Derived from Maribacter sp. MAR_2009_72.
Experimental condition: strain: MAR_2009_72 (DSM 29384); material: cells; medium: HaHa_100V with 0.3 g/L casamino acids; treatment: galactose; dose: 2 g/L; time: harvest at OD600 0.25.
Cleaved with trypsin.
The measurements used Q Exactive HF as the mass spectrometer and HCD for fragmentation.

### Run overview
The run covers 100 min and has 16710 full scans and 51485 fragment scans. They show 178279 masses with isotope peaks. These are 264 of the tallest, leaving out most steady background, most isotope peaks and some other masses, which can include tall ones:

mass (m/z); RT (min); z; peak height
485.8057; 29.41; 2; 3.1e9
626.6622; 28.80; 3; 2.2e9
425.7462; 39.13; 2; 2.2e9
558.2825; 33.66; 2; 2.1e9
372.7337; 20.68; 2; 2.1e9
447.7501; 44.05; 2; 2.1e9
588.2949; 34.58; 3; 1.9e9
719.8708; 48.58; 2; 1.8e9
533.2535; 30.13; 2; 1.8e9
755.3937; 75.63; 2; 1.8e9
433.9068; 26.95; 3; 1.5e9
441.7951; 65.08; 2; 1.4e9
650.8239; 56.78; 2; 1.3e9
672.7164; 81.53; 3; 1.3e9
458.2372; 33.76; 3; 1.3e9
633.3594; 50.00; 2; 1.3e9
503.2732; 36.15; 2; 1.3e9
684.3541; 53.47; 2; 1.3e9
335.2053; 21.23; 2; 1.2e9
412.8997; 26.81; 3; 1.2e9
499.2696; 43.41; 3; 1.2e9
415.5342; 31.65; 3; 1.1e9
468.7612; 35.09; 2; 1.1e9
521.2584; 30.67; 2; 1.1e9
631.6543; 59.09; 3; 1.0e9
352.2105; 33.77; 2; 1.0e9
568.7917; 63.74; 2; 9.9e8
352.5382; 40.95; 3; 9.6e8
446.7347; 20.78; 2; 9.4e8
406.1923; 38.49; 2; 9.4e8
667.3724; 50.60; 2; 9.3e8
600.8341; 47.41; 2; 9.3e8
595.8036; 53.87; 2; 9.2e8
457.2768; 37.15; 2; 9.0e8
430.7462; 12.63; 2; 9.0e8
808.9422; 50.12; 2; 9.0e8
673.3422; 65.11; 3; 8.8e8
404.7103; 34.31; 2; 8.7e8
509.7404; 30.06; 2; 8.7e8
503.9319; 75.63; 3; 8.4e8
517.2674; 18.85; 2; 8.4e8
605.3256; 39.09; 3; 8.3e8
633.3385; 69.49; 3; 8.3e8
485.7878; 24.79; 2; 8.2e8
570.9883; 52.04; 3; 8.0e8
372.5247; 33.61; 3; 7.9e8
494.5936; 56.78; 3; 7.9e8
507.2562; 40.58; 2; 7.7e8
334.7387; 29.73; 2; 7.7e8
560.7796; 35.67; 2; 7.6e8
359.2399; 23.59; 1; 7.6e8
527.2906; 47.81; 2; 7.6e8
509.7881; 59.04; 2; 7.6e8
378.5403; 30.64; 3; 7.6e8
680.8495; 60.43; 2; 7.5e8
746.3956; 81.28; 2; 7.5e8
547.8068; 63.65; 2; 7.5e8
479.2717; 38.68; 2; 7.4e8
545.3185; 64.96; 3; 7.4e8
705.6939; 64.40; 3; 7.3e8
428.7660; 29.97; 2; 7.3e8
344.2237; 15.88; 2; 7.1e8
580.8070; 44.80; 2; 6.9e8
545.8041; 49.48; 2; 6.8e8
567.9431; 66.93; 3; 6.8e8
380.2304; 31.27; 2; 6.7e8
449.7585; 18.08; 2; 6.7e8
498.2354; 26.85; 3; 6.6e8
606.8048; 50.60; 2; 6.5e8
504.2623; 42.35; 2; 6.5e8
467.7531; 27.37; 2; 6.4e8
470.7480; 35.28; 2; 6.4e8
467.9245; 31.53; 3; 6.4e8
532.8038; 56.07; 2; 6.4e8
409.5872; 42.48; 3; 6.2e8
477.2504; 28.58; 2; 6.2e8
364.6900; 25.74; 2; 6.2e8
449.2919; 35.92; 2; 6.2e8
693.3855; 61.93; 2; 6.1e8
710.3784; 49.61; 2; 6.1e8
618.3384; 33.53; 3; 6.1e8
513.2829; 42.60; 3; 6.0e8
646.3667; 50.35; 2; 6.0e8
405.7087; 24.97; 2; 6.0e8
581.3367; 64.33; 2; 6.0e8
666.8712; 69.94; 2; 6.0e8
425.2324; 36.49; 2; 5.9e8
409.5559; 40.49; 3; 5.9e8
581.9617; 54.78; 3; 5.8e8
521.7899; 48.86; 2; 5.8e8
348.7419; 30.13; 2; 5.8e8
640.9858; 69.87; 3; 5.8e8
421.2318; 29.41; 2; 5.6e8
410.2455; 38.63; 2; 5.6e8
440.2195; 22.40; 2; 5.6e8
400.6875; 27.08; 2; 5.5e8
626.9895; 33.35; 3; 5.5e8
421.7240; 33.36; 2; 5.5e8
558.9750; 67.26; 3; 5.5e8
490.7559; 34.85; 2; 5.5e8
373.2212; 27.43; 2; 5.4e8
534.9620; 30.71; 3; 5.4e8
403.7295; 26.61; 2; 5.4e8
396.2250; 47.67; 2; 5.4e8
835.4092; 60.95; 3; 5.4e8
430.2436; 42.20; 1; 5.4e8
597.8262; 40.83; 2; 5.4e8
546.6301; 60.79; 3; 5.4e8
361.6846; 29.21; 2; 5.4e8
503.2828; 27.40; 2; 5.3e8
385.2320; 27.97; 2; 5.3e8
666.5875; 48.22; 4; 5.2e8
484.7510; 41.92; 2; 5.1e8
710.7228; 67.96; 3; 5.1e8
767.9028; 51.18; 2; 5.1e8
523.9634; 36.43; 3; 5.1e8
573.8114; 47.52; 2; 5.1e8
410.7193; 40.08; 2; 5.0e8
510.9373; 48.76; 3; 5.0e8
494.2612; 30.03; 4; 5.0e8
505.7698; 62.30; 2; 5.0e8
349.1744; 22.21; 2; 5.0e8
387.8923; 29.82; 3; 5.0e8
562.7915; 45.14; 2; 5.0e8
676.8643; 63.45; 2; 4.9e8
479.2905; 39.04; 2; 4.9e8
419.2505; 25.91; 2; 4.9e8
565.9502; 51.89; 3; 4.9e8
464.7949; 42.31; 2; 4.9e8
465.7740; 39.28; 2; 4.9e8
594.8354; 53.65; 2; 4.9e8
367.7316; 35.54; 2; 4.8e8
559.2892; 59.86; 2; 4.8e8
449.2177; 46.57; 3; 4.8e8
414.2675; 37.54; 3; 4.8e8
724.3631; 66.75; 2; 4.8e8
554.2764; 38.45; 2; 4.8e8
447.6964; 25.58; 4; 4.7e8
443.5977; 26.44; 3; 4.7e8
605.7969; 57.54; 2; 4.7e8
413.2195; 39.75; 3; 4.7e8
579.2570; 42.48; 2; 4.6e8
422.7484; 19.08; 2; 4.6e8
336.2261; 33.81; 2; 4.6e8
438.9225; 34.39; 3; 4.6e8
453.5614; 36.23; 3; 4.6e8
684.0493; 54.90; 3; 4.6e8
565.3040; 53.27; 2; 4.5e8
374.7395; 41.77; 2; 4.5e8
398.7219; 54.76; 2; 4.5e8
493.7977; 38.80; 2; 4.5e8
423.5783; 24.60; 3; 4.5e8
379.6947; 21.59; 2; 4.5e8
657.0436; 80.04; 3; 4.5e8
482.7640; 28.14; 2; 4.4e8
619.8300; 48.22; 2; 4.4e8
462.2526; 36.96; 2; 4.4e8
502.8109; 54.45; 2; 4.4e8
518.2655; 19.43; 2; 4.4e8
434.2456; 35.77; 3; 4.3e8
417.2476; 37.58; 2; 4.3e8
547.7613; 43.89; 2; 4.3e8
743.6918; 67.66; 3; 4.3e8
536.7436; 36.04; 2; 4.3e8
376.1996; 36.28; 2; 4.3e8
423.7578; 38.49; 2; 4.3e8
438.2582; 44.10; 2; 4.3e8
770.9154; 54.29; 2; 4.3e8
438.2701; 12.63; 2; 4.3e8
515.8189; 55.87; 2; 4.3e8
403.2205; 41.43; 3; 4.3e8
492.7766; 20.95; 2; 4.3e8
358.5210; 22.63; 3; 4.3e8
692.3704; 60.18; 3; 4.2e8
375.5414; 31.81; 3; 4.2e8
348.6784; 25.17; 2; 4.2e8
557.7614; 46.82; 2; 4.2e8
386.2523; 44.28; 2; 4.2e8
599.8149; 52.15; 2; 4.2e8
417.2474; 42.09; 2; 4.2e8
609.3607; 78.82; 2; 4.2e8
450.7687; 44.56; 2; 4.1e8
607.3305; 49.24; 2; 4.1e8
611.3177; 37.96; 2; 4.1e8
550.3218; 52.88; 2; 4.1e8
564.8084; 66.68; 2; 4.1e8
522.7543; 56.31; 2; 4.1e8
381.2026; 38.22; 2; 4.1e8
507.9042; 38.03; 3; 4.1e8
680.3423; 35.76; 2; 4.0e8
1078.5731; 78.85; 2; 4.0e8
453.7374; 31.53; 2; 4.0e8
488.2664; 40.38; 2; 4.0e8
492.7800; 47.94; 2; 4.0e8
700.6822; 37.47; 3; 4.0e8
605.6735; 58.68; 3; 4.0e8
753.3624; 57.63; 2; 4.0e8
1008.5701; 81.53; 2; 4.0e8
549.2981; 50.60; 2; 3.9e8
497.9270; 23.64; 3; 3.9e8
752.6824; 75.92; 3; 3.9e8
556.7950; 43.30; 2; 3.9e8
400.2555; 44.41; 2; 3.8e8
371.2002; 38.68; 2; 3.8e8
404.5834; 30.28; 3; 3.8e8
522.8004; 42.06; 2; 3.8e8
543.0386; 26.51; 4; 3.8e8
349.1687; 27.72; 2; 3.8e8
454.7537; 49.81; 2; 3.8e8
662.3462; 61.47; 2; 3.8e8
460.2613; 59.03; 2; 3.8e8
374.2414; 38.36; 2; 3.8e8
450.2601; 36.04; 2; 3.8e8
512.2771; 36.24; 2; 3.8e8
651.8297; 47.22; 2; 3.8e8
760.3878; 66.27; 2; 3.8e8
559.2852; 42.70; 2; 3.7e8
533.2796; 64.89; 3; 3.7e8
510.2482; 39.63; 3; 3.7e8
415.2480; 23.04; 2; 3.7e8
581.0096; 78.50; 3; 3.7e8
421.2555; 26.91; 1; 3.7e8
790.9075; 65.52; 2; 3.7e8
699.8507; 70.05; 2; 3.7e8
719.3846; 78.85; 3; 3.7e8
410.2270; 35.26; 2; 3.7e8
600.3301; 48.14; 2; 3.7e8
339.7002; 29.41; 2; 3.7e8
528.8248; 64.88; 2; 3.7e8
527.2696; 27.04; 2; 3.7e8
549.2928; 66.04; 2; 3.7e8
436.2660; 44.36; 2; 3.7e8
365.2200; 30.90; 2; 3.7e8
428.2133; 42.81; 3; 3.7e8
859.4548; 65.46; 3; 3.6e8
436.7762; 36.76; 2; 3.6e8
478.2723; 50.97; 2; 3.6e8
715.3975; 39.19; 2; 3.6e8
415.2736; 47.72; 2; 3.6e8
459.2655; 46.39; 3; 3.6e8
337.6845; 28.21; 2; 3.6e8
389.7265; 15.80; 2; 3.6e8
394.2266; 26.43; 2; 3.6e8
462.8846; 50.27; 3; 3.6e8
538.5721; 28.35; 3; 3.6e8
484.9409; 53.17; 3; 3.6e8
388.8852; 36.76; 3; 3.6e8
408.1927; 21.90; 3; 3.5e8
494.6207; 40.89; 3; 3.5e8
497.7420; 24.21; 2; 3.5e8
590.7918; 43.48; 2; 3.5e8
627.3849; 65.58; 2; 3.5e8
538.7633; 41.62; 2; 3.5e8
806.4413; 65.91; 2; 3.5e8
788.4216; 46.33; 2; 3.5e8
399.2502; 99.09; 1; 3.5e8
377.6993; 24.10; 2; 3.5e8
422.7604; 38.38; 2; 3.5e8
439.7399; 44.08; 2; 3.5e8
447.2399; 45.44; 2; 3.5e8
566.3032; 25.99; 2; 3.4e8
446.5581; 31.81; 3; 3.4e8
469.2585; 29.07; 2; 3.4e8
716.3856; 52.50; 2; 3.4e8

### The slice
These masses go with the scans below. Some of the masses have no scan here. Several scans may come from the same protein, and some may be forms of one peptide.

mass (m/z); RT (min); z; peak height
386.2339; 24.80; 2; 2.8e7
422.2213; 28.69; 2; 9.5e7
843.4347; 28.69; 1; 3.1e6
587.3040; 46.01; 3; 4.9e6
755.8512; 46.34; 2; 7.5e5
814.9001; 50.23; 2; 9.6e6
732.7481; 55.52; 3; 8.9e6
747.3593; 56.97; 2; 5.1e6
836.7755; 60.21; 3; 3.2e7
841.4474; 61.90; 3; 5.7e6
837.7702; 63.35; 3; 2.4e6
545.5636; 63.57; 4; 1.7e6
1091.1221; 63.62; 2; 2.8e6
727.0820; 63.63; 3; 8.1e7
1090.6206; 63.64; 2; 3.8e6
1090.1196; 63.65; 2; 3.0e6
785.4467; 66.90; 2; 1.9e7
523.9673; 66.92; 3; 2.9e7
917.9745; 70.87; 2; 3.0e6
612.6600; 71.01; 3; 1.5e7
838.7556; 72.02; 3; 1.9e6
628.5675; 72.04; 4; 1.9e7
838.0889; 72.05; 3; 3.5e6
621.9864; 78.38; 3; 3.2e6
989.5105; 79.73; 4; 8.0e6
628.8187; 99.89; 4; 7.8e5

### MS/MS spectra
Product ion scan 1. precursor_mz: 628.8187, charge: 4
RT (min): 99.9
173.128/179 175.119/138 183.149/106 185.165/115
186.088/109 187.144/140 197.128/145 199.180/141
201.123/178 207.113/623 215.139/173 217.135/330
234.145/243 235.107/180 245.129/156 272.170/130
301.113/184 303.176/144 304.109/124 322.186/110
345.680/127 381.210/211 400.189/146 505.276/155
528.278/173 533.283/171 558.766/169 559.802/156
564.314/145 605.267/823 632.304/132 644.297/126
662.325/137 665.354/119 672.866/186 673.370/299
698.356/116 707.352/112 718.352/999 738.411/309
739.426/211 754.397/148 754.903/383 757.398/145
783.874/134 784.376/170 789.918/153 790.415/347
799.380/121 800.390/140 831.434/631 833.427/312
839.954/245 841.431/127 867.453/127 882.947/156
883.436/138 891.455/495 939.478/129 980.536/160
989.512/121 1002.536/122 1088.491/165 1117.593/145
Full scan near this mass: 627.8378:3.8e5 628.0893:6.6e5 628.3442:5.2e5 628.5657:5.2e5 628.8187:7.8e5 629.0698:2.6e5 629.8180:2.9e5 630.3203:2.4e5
Ranked matches:
1. YADGQVLVVHDLLGMTHEFNPR picked at isotope +1, probability 98%
Annotated peaks:
  175.119 y1
  207.113 a2
  235.107 b2
  272.170 y2
  400.189 y6++
  533.283 y4
  662.325 y5
  783.874 y13++
  784.376 y13++ isotope
  799.380 y6
  800.390 y6 isotope
  882.947 y15++
  939.478 y16++
  1088.491 y9

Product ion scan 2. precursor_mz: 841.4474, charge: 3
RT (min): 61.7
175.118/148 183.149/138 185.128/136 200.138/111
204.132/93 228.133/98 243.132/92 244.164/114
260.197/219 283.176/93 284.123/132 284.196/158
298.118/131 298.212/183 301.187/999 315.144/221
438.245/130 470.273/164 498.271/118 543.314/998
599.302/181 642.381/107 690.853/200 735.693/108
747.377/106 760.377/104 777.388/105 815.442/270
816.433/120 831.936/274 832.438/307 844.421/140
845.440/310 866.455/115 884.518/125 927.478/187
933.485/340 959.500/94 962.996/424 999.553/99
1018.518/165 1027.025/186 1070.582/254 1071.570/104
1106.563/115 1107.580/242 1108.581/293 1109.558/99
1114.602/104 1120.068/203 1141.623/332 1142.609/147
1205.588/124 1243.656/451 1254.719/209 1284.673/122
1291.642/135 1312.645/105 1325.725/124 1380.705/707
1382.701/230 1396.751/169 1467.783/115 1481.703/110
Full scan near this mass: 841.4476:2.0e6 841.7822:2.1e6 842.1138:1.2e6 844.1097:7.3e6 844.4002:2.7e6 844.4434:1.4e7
Ranked matches:
1. IGIWQANE[+14.0157]EAAALAADNKVPGEIK, probability 45%
2. IGIWQANEE[+14.0157]AAALAADNKVPGEIK, probability 45%
3. anything else, probability 10%
Too few site-determining ions to place the modification firmly.
Annotated peaks (best match):
  260.197 y2
  284.123 int. PGE
  284.196 b3
  470.273 b4
  543.314 y5
  642.381 y6
  884.518 y8
  927.478 y18++
  962.996 y19++
  999.553 y9
  1018.518 y20-NH3++
  1027.025 y20++
  1070.582 y10
  1120.068 y21++
  1141.623 y11
  1254.719 y12
  1325.725 y13

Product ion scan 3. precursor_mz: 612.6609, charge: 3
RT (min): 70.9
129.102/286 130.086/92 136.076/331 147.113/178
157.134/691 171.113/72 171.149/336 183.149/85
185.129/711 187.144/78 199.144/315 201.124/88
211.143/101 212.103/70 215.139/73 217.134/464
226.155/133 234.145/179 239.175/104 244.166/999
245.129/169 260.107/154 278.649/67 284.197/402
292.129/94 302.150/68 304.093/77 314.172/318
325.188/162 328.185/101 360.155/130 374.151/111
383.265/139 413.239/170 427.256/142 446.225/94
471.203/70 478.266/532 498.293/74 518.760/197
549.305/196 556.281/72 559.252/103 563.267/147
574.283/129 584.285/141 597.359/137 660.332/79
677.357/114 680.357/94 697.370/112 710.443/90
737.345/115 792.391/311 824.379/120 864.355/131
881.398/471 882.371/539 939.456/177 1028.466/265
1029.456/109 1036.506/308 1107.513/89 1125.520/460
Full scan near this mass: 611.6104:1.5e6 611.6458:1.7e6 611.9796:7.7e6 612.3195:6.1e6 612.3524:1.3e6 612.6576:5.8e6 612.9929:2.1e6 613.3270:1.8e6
Ranked matches:
1. ALVVVDLPFGSYQSDPK picked at isotope +1, probability 99%
Annotated peaks:
  129.102 y1-H2O
  130.086 y1-NH3
  136.076 imm Y
  147.113 y1
  157.134 a2
  171.149 int. VV-CO
  183.149 int. LP-CO
  185.129 b2
  199.144 int. VV
  211.143 int. LP
  217.134 int. PF-CO
  226.155 y2-H2O
  244.166 y2
  245.129 int. PF
  284.197 b3
  292.129 int. YQ
  302.150 int. PFG
  314.172 int. VVD
  328.185 int. VDL
  383.265 b4
  413.239 int. VVVD
  427.256 int. VVDL
  446.225 y4
  563.267 y10++
  574.283 y5
  597.359 b6
  710.443 b7
  737.345 y6
  824.379 y7
  881.398 y8
  1028.466 y9
  1107.513 y10-H2O
  1125.520 y10

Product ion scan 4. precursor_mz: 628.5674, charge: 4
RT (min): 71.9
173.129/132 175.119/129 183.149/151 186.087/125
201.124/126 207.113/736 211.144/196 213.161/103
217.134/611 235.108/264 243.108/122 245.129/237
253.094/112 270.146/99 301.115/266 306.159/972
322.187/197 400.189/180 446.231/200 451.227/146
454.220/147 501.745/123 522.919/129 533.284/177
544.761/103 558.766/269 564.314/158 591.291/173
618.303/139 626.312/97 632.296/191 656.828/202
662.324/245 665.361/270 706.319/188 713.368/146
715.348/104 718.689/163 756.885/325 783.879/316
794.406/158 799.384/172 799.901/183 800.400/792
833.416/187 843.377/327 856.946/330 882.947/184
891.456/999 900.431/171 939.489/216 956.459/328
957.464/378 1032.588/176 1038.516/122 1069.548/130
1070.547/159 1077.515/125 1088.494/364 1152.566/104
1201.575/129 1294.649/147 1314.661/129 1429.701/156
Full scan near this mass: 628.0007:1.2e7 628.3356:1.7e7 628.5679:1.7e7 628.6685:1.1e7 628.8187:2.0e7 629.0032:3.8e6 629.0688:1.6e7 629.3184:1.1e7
Ranked matches:
1. YADGQVLVVHDLLGMTHEFNPR, probability 99%
Annotated peaks:
  175.119 y1
  207.113 a2
  235.108 b2
  301.115 int. DGQ
  522.919 y13+++
  533.284 y4
  662.324 y5
  715.348 y12++
  783.879 y13++
  799.384 y6
  833.416 y14++
  856.946 b16++
  882.947 y15++
  900.431 y7
  939.489 y16++
  1088.494 y9
  1201.575 y10
  1314.661 y11
  1429.701 y12
Likely co-fragmented peptide: IPFPLMHIDTGHNFPETIEFR (4+), giving b2 211.144, y2 322.187, y3 451.227, y4 564.314, y5 665.361, y6 794.406, y7 891.456, y9 1152.566

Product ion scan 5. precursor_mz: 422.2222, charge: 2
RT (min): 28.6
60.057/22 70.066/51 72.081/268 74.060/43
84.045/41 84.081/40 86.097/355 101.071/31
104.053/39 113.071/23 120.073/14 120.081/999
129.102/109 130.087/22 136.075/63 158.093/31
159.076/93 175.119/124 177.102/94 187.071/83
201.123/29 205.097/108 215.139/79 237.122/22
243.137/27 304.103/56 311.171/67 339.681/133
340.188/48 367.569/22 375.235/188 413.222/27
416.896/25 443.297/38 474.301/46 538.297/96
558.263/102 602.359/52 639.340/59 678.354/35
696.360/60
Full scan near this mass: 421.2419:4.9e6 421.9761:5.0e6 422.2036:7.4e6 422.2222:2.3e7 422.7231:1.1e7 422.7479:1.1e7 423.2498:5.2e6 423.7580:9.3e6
Ranked matches:
1. FGTYTVR, probability 99%
Annotated peaks:
  72.081 imm V
  74.060 imm T
  120.081 imm F
  136.075 imm Y
  158.093 y1-NH3
  159.076 int. GT
  175.119 y1
  177.102 a2
  201.123 int. TV
  205.097 b2
  311.171 y5-H2O++
  339.681 y6-H2O++
  375.235 y3
  413.222 precursor-H2O++
  538.297 y4
  639.340 y5
  678.354 y6-H2O
  696.360 y6

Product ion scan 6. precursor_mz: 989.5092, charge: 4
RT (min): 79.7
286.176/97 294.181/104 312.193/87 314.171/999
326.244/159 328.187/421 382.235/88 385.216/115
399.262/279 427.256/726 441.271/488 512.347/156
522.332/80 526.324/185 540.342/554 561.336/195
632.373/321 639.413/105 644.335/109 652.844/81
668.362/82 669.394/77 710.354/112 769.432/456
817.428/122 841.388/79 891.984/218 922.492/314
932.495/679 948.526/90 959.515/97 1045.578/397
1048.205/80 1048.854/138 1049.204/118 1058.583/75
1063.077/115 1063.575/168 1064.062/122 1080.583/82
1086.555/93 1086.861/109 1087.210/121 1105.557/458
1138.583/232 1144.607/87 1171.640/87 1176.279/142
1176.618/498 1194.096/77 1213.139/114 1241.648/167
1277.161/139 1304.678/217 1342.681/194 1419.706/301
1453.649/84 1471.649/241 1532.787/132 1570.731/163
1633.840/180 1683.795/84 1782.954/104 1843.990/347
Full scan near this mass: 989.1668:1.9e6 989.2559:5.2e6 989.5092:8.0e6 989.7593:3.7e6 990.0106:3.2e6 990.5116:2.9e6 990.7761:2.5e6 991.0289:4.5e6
Ranked matches:
1. VDVILVGDSASNVMAGHETTLPITLDQMIYHASSVIR picked at isotope +2, probability 80%
2. VDVILVGDSASN[+0.9840]VMAGHETTLPITLDQMIYHASSVIR picked at isotope +1, probability 15%
Deamidation and a 13C precursor both add about 1 Da.
Annotated peaks (best match):
  286.176 a3
  294.181 int. TLP-H2O
  312.193 int. TLP
  314.171 b3
  326.244 int. VIL
  328.187 int. DVI
  385.216 y7++
  399.262 a4
  427.256 b4
  441.271 int. DVIL
  512.347 a5
  522.332 b5-H2O
  540.342 b5
  561.336 y5
  632.373 y6
  639.413 b6
  644.335 y11-NH3++
  652.844 y11++
  668.362 int. PITLDQ
  710.354 y12++
  769.432 y7
  817.428 y14++
  922.492 y16++
  932.495 y8
  1045.578 y9
  1048.205 y29+++
  1086.555 y30+++
  1105.557 y31+++
  1138.583 y32+++
  1144.607 y20++
  1176.279 y33+++
  1176.618 y10
  1213.139 y21++
  1241.648 y22++
  1277.161 y23++
  1304.678 y11
  1342.681 y24++
  1419.706 y12
  1532.787 y13
  1633.840 y14
  1843.990 y16

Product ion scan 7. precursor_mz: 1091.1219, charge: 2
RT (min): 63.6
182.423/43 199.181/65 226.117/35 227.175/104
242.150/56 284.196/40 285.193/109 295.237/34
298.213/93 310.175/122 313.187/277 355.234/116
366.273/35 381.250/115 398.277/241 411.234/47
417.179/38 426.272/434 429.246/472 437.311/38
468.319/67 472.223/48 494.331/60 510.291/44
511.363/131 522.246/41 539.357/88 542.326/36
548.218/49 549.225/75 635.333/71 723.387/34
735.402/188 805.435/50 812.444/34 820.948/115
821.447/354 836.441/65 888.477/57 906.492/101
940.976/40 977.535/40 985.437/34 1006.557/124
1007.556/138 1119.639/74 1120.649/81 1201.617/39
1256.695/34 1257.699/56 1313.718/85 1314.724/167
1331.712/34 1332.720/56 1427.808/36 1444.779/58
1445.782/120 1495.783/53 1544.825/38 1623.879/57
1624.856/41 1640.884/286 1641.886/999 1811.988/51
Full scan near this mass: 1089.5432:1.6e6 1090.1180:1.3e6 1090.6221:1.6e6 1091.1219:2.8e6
Ranked matches:
1. ILAAGIPVMGHLGLTPQSIYK picked at isotope +2, probability 98%
Annotated peaks:
  199.181 a2
  227.175 b2
  242.150 int. AGI
  284.196 int. LGL
  298.213 b3
  310.175 y2
  313.187 int. LAAG
  398.277 a5
  426.272 b5
  510.291 y4
  511.363 a6
  522.246 int. PVMGH
  539.357 b6
  635.333 int. PVMGHL
  735.402 y6
  820.948 y15++
  821.447 y15++ isotope
  836.441 y7
  1006.557 y9
  1007.556 y9 isotope
  1119.639 y10
  1120.649 y10 isotope
  1256.695 y11
  1257.699 y11 isotope
  1313.718 y12
  1314.724 y12 isotope
  1640.884 y15
  1641.886 y15 isotope

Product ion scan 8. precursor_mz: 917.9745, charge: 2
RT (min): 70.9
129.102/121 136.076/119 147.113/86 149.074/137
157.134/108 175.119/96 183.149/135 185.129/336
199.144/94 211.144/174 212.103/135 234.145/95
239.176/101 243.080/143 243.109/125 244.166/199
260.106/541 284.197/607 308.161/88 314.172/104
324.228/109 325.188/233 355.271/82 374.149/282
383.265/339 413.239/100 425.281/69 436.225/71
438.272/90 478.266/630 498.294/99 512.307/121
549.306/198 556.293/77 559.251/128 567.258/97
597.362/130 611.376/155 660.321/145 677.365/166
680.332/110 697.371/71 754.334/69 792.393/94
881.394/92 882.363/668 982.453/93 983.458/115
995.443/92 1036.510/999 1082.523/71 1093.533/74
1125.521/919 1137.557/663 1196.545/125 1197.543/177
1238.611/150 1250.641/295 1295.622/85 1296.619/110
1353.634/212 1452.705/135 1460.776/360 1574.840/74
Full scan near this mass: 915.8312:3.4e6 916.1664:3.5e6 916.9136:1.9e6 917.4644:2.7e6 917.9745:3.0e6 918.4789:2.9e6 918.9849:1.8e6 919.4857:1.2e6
Ranked matches:
1. ALVVVDLPFGSYQSDPK, probability 90%
Annotated peaks:
  129.102 y1-H2O
  136.076 imm Y
  147.113 y1
  157.134 a2
  185.129 b2
  244.166 y2
  284.197 b3
  314.172 int. VVD
  355.271 a4
  383.265 b4
  413.239 int. VVVD
  597.362 b6
  881.394 y8
  1125.521 y10
  1238.611 y11
  1353.634 y12
  1452.705 y13
Likely co-fragmented peptide: MQNPLLTPFDQAPFSK (2+), giving y2 234.145, b2 260.106, b3 374.149, y4 478.266, y5 549.306, y6 677.365, b6 697.371, y7 792.393, y9 1036.510, y10 1137.557, y11 1250.641, y13 1460.776

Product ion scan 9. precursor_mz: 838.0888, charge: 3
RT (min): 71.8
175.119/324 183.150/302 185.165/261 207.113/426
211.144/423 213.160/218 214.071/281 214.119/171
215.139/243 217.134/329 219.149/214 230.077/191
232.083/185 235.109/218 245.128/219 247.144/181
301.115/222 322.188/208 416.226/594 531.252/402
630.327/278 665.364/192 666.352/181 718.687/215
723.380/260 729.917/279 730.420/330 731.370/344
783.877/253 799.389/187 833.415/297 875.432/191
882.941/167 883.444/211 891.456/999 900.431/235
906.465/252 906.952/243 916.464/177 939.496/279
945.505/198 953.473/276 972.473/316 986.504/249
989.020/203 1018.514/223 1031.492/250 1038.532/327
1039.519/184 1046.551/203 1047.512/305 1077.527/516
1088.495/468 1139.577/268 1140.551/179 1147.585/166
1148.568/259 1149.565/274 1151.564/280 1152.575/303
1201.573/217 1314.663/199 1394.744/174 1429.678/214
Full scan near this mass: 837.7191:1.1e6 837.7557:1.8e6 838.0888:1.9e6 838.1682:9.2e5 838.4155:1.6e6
Ranked matches:
1. YADGQVLVVHDLLGMTHEFNPR picked at isotope +1, probability 98%
Annotated peaks:
  175.119 y1
  207.113 a2
  235.109 b2
  301.115 int. DGQ
  783.877 y13++
  799.389 y6
  833.415 y14++
  882.941 y15++
  883.444 y15++ isotope
  900.431 y7
  916.464 b17-H2O++
  939.496 y16++
  945.505 b9
  989.020 y17++
  1031.492 y8
  1088.495 y9
  1201.573 y10
  1314.663 y11
  1429.678 y12

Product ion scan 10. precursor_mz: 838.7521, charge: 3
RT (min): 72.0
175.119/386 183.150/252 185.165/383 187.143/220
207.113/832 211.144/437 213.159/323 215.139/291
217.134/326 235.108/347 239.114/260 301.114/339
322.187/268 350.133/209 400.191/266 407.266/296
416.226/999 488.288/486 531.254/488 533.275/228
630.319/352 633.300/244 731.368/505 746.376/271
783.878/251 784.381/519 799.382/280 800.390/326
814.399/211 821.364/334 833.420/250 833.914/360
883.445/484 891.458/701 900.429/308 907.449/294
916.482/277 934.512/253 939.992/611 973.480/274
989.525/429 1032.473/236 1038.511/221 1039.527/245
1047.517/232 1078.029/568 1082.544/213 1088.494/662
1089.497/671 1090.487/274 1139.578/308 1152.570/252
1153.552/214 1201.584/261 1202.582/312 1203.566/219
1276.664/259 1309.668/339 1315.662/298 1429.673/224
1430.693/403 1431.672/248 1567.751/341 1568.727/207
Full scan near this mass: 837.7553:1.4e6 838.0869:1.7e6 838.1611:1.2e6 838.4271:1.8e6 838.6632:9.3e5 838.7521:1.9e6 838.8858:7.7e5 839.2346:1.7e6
Ranked matches:
1. YADGQ[+0.9840]VLVVHDLLGMTHEFNPR picked at isotope +2, probability 50%
2. YADGQVLVVHDLLGMTHEFNPR picked at isotope +3, probability 40%
Deamidation and a 13C precursor both add about 1 Da.
Annotated peaks (best match):
  175.119 y1
  207.113 a2
  235.108 b2
  350.133 b3
  400.191 y6++
  533.275 y4
  783.878 y13++
  784.381 y13++ isotope
  799.382 y6
  800.390 y6 isotope
  833.420 y14++
  833.914 y14++ isotope
  900.429 y7
  1088.494 y9
  1089.497 y9 isotope
  1139.578 y20++
  1201.584 y10
  1202.582 y10 isotope
  1429.673 y12

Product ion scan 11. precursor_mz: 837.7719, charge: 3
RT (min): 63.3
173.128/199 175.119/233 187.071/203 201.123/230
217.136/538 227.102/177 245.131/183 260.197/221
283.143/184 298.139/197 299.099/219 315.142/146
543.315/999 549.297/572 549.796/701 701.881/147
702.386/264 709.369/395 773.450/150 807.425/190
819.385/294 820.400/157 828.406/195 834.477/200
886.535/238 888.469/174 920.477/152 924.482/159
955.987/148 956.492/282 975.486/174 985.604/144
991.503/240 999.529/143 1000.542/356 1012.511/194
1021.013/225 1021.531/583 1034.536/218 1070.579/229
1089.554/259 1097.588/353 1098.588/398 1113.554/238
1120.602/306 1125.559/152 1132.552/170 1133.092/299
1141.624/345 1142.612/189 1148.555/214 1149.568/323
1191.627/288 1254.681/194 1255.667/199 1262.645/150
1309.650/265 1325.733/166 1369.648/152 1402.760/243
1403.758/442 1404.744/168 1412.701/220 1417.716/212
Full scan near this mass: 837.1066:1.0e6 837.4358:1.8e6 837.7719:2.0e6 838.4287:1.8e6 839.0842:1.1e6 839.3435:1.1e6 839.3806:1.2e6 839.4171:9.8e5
Ranked matches:
1. IGIWQ[+0.9840]ANEEAAALAADNKVPGEIK picked at isotope +2, probability 70%
2. IGIWQAN[+0.9840]EEAAALAADNKVPGEIK picked at isotope +2, probability 15%
3. anything else, probability 15%
Annotated peaks (best match):
  260.197 y2
  543.315 y5
  920.477 y18++
  955.987 y19++
  956.492 y19++ isotope
  975.486 b19-NH3++
  999.529 y9
  1070.579 y10
  1113.554 y21++
  1125.559 b22++
  1141.624 y11
  1254.681 y12
  1325.733 y13

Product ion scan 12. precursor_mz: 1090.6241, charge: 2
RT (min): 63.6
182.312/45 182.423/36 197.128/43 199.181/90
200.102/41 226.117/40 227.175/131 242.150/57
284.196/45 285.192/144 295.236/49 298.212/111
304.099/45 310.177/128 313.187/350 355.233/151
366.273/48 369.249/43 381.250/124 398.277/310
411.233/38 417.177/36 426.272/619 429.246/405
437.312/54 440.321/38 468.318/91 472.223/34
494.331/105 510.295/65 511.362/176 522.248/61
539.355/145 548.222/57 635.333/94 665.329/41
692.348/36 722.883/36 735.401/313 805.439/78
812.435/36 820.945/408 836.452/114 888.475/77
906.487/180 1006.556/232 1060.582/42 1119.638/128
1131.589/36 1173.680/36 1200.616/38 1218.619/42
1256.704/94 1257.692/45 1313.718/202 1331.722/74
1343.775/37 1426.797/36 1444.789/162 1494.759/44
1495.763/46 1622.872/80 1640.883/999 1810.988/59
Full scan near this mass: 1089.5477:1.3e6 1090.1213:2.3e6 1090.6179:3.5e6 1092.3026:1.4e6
Ranked matches:
1. ILAAGIPVMGHLGLTPQSIYK picked at isotope +1, probability 99%
Annotated peaks:
  197.128 int. PV
  199.181 a2
  200.102 int. AAG
  226.117 int. PQ
  227.175 b2
  242.150 int. AGI
  284.196 int. LGL
  298.212 b3
  310.177 y2
  313.187 int. LAAG
  369.249 b4
  398.277 a5
  426.272 b5
  510.295 y4
  511.362 a6
  522.248 int. PVMGH
  539.355 b6
  635.333 int. PVMGHL
  722.883 y13++
  735.401 y6
  812.435 y15-NH3++
  820.945 y15++
  836.452 y7
  1006.556 y9
  1119.638 y10
  1173.680 b12
  1256.704 y11
  1313.718 y12
  1343.775 b14
  1622.872 y15-H2O
  1640.883 y15
  1810.988 y17

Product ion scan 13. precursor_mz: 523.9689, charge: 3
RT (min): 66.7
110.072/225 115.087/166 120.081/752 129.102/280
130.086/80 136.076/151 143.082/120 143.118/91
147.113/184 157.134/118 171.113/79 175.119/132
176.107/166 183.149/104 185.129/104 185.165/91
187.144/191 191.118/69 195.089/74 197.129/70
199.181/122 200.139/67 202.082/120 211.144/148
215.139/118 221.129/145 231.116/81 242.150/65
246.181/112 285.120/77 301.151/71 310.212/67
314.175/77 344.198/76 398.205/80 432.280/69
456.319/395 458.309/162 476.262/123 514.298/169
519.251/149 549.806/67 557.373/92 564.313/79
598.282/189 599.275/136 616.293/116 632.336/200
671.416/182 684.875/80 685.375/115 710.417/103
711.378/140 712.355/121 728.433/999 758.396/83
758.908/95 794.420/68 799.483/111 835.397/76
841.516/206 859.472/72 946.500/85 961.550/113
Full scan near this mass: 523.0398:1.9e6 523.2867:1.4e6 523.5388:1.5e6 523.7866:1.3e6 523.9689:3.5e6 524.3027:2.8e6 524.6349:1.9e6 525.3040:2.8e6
Ranked matches:
1. SNTIEALIGNTPLVK, probability 99%
Annotated peaks:
  129.102 y1-H2O
  130.086 y1-NH3
  147.113 y1
  202.082 b2
  246.181 y2
  285.120 b3-H2O
  310.212 int. PLV
  398.205 b4-H2O
  456.319 y4
  557.373 y5
  598.282 b6-H2O
  599.275 b6-NH3
  616.293 b6
  671.416 y6
  710.417 y7-H2O
  711.378 b7-H2O
  712.355 b7-NH3
  728.433 y7
  841.516 y8

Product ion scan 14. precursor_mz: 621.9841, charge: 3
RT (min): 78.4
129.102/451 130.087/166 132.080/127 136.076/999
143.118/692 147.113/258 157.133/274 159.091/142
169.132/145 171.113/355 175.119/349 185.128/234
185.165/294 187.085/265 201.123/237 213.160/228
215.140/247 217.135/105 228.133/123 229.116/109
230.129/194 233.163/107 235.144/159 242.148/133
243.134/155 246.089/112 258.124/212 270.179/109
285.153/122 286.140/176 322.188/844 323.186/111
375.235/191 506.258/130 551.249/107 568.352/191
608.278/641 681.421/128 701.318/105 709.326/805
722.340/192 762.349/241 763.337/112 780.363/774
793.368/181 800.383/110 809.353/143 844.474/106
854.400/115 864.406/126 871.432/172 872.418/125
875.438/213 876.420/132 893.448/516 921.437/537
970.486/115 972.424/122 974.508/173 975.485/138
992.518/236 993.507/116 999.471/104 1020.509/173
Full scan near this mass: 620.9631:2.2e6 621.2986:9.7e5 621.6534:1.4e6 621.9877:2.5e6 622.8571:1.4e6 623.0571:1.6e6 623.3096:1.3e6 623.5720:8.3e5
Ranked matches:
1. GIMNGIDAVVLATGNDFR picked at isotope +1, probability 80%
2. GIMN[+0.9840]GIDAVVLATGNDFR, probability 20%
Deamidation and a 13C precursor both add about 1 Da.
Annotated peaks (best match):
  143.118 a2
  157.133 int. LA-CO
  171.113 b2
  175.119 y1
  185.128 int. LA
  185.165 int. VL-CO
  201.123 int. ID-CO
  213.160 int. VL
  229.116 int. ID
  246.089 int. MN
  270.179 int. AVV
  285.153 int. NGI
  286.140 int. GID
  322.188 y2
  608.278 y5
  709.326 y6
  762.349 y7-H2O
  763.337 y7-NH3
  780.363 y7
  854.400 b9-NH3
  871.432 b9
  875.438 y8-H2O
  876.420 y8-NH3
  893.448 y8
  974.508 y9-H2O
  975.485 y9-NH3
  992.518 y9

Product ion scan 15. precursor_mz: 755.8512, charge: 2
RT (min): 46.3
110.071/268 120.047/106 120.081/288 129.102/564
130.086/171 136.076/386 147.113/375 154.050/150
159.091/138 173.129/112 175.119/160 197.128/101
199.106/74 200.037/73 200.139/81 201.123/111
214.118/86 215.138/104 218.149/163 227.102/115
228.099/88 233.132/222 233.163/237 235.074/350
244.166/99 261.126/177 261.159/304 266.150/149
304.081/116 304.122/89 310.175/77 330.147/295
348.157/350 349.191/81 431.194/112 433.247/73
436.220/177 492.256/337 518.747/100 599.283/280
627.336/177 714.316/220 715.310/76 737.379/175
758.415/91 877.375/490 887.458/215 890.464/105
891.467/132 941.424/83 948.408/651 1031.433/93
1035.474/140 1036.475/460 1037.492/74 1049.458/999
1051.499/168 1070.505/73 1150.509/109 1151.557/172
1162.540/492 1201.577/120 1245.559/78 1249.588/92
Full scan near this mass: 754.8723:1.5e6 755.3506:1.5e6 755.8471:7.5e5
Ranked matches:
1. ISM[+15.9949]LTAYDYSMAK picked at isotope +1, probability 99%
Annotated peaks:
  129.102 y1-H2O
  130.086 y1-NH3
  136.076 imm Y
  147.113 y1
  173.129 a2
  197.128 int. LT-H2O
  200.139 y2-H2O
  201.123 b2
  215.138 int. LT
  218.149 y2
  233.132 int. M[+15.9949]L-CO
  235.074 int. SM[+15.9949]
  261.126 int. M[+15.9949]L
  330.147 b3-H2O
  348.157 b3
  349.191 y3
  436.220 y4
  599.283 y5
  714.316 y6
  877.375 y7
  948.408 y8
  1049.458 y9
  1162.540 y10

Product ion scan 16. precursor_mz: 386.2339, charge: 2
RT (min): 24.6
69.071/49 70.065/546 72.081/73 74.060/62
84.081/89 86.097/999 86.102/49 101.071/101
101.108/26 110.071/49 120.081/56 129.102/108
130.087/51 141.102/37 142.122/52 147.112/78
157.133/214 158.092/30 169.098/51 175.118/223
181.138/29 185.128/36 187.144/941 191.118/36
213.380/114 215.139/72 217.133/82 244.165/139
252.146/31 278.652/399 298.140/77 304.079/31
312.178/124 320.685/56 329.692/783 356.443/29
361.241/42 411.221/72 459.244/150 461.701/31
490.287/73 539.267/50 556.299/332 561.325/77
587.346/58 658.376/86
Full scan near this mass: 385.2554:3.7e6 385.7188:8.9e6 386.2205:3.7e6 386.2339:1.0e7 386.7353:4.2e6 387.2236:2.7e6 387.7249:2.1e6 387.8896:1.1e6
Ranked matches:
1. IPAELTK, probability 80%
2. anything else, probability 20%
Annotated peaks:
  70.065 imm P
  74.060 imm T
  84.081 imm K-NH3
  86.097 imm L/I
  101.108 imm K
  129.102 y1-H2O
  130.087 y1-NH3
  141.102 int. PA-CO
  147.112 y1
  169.098 int. PA
  187.144 int. LT-CO
  215.139 int. LT
  298.140 int. PAE
  320.685 y6-H2O++
  329.692 y6++
  361.241 y3
  411.221 b4
  490.287 y4
  561.325 y5
  658.376 y6

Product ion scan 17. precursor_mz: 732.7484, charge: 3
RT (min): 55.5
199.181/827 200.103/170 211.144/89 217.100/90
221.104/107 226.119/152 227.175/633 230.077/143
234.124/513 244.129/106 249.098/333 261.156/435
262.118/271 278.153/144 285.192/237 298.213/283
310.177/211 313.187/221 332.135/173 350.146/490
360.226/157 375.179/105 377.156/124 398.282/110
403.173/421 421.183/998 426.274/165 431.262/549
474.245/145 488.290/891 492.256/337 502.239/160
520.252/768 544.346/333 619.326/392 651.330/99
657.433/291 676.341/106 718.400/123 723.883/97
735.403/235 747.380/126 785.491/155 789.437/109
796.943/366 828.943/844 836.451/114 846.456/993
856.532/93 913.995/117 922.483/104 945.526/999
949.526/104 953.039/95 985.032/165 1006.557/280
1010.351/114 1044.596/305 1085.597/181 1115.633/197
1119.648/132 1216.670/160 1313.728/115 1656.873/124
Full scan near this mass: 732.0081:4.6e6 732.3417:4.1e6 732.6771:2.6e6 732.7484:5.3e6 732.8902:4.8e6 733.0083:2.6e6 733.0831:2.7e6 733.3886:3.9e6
Ranked matches:
1. ILAAGIPVM[+15.9949]GHLGLTPQSIYK picked at isotope +1, probability 99%
Annotated peaks:
  199.181 a2
  200.103 int. AAG
  227.175 b2
  298.213 b3
  310.177 y2
  313.187 int. LAAG
  426.274 b5
  651.330 int. PVM[+15.9949]GHL
  735.403 y6
  796.943 y15-CH4SO++
  828.943 y15++
  836.451 y7
  913.995 y17++
  953.039 y19-CH4SO++
  985.032 y19++
  1006.557 y9
  1119.648 y10
  1313.728 y12
  1656.873 y15

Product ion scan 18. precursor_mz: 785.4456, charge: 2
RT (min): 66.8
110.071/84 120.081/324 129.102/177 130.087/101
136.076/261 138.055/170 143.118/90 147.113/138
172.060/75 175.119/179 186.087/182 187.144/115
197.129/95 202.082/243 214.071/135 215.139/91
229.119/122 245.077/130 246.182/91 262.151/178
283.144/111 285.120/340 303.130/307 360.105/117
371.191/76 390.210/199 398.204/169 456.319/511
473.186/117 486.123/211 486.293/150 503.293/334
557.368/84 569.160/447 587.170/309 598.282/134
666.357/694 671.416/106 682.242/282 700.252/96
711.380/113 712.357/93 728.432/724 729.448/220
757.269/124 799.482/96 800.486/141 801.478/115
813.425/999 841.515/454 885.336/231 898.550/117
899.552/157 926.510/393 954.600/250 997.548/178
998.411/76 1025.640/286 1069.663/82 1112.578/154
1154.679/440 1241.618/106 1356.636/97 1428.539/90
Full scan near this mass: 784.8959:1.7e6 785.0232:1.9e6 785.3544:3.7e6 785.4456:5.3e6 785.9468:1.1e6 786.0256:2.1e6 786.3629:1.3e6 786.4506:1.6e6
The same neutral mass as scan 13, at another charge and at about the same time. Shared peaks include scan 13's b2, y1, y2, y4, y5, y6, y7 and y8.
Ranked matches:
1. SNTIEALIGNTPLVK, probability 99%
Annotated peaks:
  129.102 y1-H2O
  130.087 y1-NH3
  147.113 y1
  202.082 b2
  246.182 y2
  285.120 b3-H2O
  303.130 b3
  398.204 b4-H2O
  456.319 y4
  557.368 y5
  598.282 b6-H2O
  671.416 y6
  712.357 b7-NH3
  728.432 y7
  841.515 y8
  954.600 y9
  1025.640 y10
  1154.679 y11

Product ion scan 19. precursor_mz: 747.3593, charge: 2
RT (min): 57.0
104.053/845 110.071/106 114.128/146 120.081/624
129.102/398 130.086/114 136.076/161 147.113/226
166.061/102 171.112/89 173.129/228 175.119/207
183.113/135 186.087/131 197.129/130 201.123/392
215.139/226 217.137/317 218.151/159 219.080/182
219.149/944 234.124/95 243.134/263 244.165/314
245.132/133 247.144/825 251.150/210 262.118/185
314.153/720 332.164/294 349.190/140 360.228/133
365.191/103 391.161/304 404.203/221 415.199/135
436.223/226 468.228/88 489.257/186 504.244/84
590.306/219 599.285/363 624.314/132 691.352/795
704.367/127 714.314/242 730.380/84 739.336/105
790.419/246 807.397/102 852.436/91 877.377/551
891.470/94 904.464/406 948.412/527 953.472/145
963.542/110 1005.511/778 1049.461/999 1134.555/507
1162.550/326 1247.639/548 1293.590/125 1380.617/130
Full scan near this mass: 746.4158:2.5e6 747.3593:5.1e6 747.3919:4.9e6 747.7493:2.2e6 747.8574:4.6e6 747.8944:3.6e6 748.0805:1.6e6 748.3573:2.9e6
Ranked matches:
1. ISMLTAYDYSMAK, probability 90%
Annotated peaks:
  104.053 imm M
  129.102 y1-H2O
  130.086 y1-NH3
  136.076 imm Y
  147.113 y1
  173.129 a2
  183.113 b2-H2O
  201.123 b2
  218.151 y2
  314.153 b3-H2O
  332.164 b3
  349.190 y3
  436.223 y4
  599.285 y5
  714.314 y6
  877.377 y7
  948.412 y8
  1049.461 y9
  1162.550 y10
  1293.590 y11
  1380.617 y12

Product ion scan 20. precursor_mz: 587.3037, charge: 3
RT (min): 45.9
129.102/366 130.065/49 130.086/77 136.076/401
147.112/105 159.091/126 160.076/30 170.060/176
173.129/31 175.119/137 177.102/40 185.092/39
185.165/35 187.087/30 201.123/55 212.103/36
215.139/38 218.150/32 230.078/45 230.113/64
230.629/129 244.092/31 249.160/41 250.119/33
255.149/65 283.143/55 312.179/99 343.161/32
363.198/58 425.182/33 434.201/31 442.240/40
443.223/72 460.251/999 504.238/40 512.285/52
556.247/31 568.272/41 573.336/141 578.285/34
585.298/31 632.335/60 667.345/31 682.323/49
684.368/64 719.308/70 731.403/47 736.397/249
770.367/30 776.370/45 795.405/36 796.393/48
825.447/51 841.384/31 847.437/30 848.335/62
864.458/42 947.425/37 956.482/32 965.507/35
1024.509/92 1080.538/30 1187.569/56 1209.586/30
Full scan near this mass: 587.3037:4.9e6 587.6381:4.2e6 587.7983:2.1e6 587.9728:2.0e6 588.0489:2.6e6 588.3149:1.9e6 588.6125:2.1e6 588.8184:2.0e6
Ranked matches:
1. IKNYFETQYIPSTR, probability 99%
Annotated peaks:
  136.076 imm Y
  175.119 y1
  185.092 int. PS
  212.103 int. TQ-H2O
  230.113 int. TQ
  230.629 y4++
  363.198 y3
  425.182 int. NYF
  442.240 y4-H2O
  443.223 y4-NH3
  460.251 y4
  573.336 y5
  736.397 y6
  795.405 b6
  847.437 y7-NH3
  864.458 y7
  965.507 y8
  1024.509 b8
  1187.569 b9

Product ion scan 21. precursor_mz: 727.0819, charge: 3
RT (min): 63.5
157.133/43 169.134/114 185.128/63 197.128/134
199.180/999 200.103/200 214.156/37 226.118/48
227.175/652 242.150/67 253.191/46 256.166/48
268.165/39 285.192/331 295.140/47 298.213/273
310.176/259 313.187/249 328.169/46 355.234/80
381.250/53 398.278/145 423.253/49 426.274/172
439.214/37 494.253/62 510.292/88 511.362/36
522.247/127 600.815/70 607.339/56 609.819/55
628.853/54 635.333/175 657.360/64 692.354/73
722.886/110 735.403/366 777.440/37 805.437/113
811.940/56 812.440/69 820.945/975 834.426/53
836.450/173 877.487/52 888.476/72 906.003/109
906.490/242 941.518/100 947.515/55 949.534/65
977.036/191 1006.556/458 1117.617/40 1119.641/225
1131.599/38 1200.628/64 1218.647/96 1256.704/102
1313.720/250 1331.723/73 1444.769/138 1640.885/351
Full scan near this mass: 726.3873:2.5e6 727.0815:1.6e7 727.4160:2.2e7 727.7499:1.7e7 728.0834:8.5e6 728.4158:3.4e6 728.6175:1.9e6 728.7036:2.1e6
Ranked matches:
1. ILAAGIPVMGHLGLTPQSIYK, probability 99%
Annotated peaks:
  157.133 int. LA-CO
  169.134 int. PV-CO
  185.128 int. LA
  197.128 int. PV
  199.180 a2
  200.103 int. AAG
  226.118 int. PQ
  227.175 b2
  242.150 int. AGI
  256.166 int. LAA
  268.165 int. GIP
  298.213 b3
  310.176 y2
  313.187 int. LAAG
  328.169 int. PVM
  398.278 a5
  426.274 b5
  439.214 int. MGHL
  510.292 y4
  522.247 int. PVMGH
  628.853 y11++
  635.333 int. PVMGHL
  657.360 y12++
  722.886 y13++
  735.403 y6
  811.940 y15-H2O++
  812.440 y15-H2O++ isotope
  820.945 y15++
  836.450 y7
  877.487 y16++
  906.003 y17++
  941.518 y18++
  949.534 y8
  977.036 y19++
  1006.556 y9
  1119.641 y10
  1256.704 y11
  1313.720 y12
  1444.769 y13
  1640.885 y15

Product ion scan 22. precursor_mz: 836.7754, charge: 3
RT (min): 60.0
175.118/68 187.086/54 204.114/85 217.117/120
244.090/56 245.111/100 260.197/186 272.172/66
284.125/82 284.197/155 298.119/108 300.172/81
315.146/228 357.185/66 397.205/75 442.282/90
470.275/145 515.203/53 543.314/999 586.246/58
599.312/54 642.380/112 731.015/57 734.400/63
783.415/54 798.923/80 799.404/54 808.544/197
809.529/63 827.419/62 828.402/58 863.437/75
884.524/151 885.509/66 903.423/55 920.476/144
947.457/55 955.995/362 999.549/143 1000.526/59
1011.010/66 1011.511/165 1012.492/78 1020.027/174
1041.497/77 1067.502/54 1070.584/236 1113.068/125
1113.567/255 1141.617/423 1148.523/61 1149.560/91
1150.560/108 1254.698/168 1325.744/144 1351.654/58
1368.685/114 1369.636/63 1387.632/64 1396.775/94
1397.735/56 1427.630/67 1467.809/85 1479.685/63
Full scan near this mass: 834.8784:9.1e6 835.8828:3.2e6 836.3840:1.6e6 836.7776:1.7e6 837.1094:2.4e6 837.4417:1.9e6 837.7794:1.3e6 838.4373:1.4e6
Ranked matches:
1. IGIWQANEEAAALAADNKVPGEIK, probability 99%
Annotated peaks:
  260.197 y2
  284.125 int. PGE
  284.197 b3
  300.172 int. IW
  315.146 int. WQ
  397.205 int. PGEI
  442.282 a4
  470.275 b4
  543.314 y5
  642.380 y6
  734.400 y15++
  783.415 b7
  798.923 y16++
  884.524 y8
  920.476 y18++
  955.995 y19++
  999.549 y9
  1011.010 y20-H2O++
  1011.511 y20-NH3++
  1020.027 y20++
  1041.497 b9
  1070.584 y10
  1113.068 y21++
  1113.567 y21++ isotope
  1141.617 y11
  1254.698 y12
  1325.744 y13
  1396.775 y14
  1467.809 y15

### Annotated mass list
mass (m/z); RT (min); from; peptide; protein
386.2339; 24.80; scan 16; IPAELTK (uncertain); a variant or close relative of panB, if the peptide is right
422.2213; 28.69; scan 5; FGTYTVR; panB
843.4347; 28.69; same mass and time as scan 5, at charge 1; FGTYTVR; panB
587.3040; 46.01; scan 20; IKNYFETQYIPSTR; -
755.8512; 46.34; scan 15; ISM[+15.9949]LTAYDYSMAK picked at isotope +1; panB
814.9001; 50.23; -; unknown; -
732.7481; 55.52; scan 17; ILAAGIPVM[+15.9949]GHLGLTPQSIYK picked at isotope +1; panB
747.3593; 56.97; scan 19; ISMLTAYDYSMAK; panB
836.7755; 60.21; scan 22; IGIWQANEEAAALAADNKVPGEIK; -
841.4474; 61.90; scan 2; IGIWQANE[+14.0157]EAAALAADNKVPGEIK (site uncertain); -
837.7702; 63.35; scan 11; IGIWQ[+0.9840]ANEEAAALAADNKVPGEIK picked at isotope +2 (uncertain); -
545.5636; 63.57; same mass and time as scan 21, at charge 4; ILAAGIPVMGHLGLTPQSIYK; panB
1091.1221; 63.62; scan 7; ILAAGIPVMGHLGLTPQSIYK picked at isotope +2; panB
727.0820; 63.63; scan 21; ILAAGIPVMGHLGLTPQSIYK; panB
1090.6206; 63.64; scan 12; ILAAGIPVMGHLGLTPQSIYK picked at isotope +1; panB
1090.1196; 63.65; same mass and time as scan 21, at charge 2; ILAAGIPVMGHLGLTPQSIYK; panB
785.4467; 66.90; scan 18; SNTIEALIGNTPLVK; -
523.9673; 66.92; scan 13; SNTIEALIGNTPLVK; -
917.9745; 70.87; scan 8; ALVVVDLPFGSYQSDPK; panB
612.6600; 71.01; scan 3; ALVVVDLPFGSYQSDPK picked at isotope +1; panB
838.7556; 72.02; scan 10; YADGQ[+0.9840]VLVVHDLLGMTHEFNPR picked at isotope +2 (uncertain); panB
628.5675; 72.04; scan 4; YADGQVLVVHDLLGMTHEFNPR; panB
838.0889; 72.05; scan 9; YADGQVLVVHDLLGMTHEFNPR picked at isotope +1; panB
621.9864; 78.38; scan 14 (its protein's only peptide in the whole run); GIMNGIDAVVLATGNDFR picked at isotope +1 (uncertain); 3-hydroxy-3-methylglutaryl coenzyme A reductase (A0ABY0TXY2) (rests on one peptide)
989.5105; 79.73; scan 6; VDVILVGDSASNVMAGHETTLPITLDQMIYHASSVIR picked at isotope +2 (uncertain); panB
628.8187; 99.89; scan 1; YADGQVLVVHDLLGMTHEFNPR picked at isotope +1; panB

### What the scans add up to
- Scans 1, 3, 4, 5, 6, 7, 8, 9, 10, 12, 15, 17, 19 and 21: 6 peptides of 3-methyl-2-oxobutanoate hydroxymethyltransferase (panB, A0ABY0UBA4, Maribacter dokdonensis). These scans cover residues 34-46, 53-89, 94-110, 143-170 and 224-245 of its 280 residues. Scan 16 may belong here too.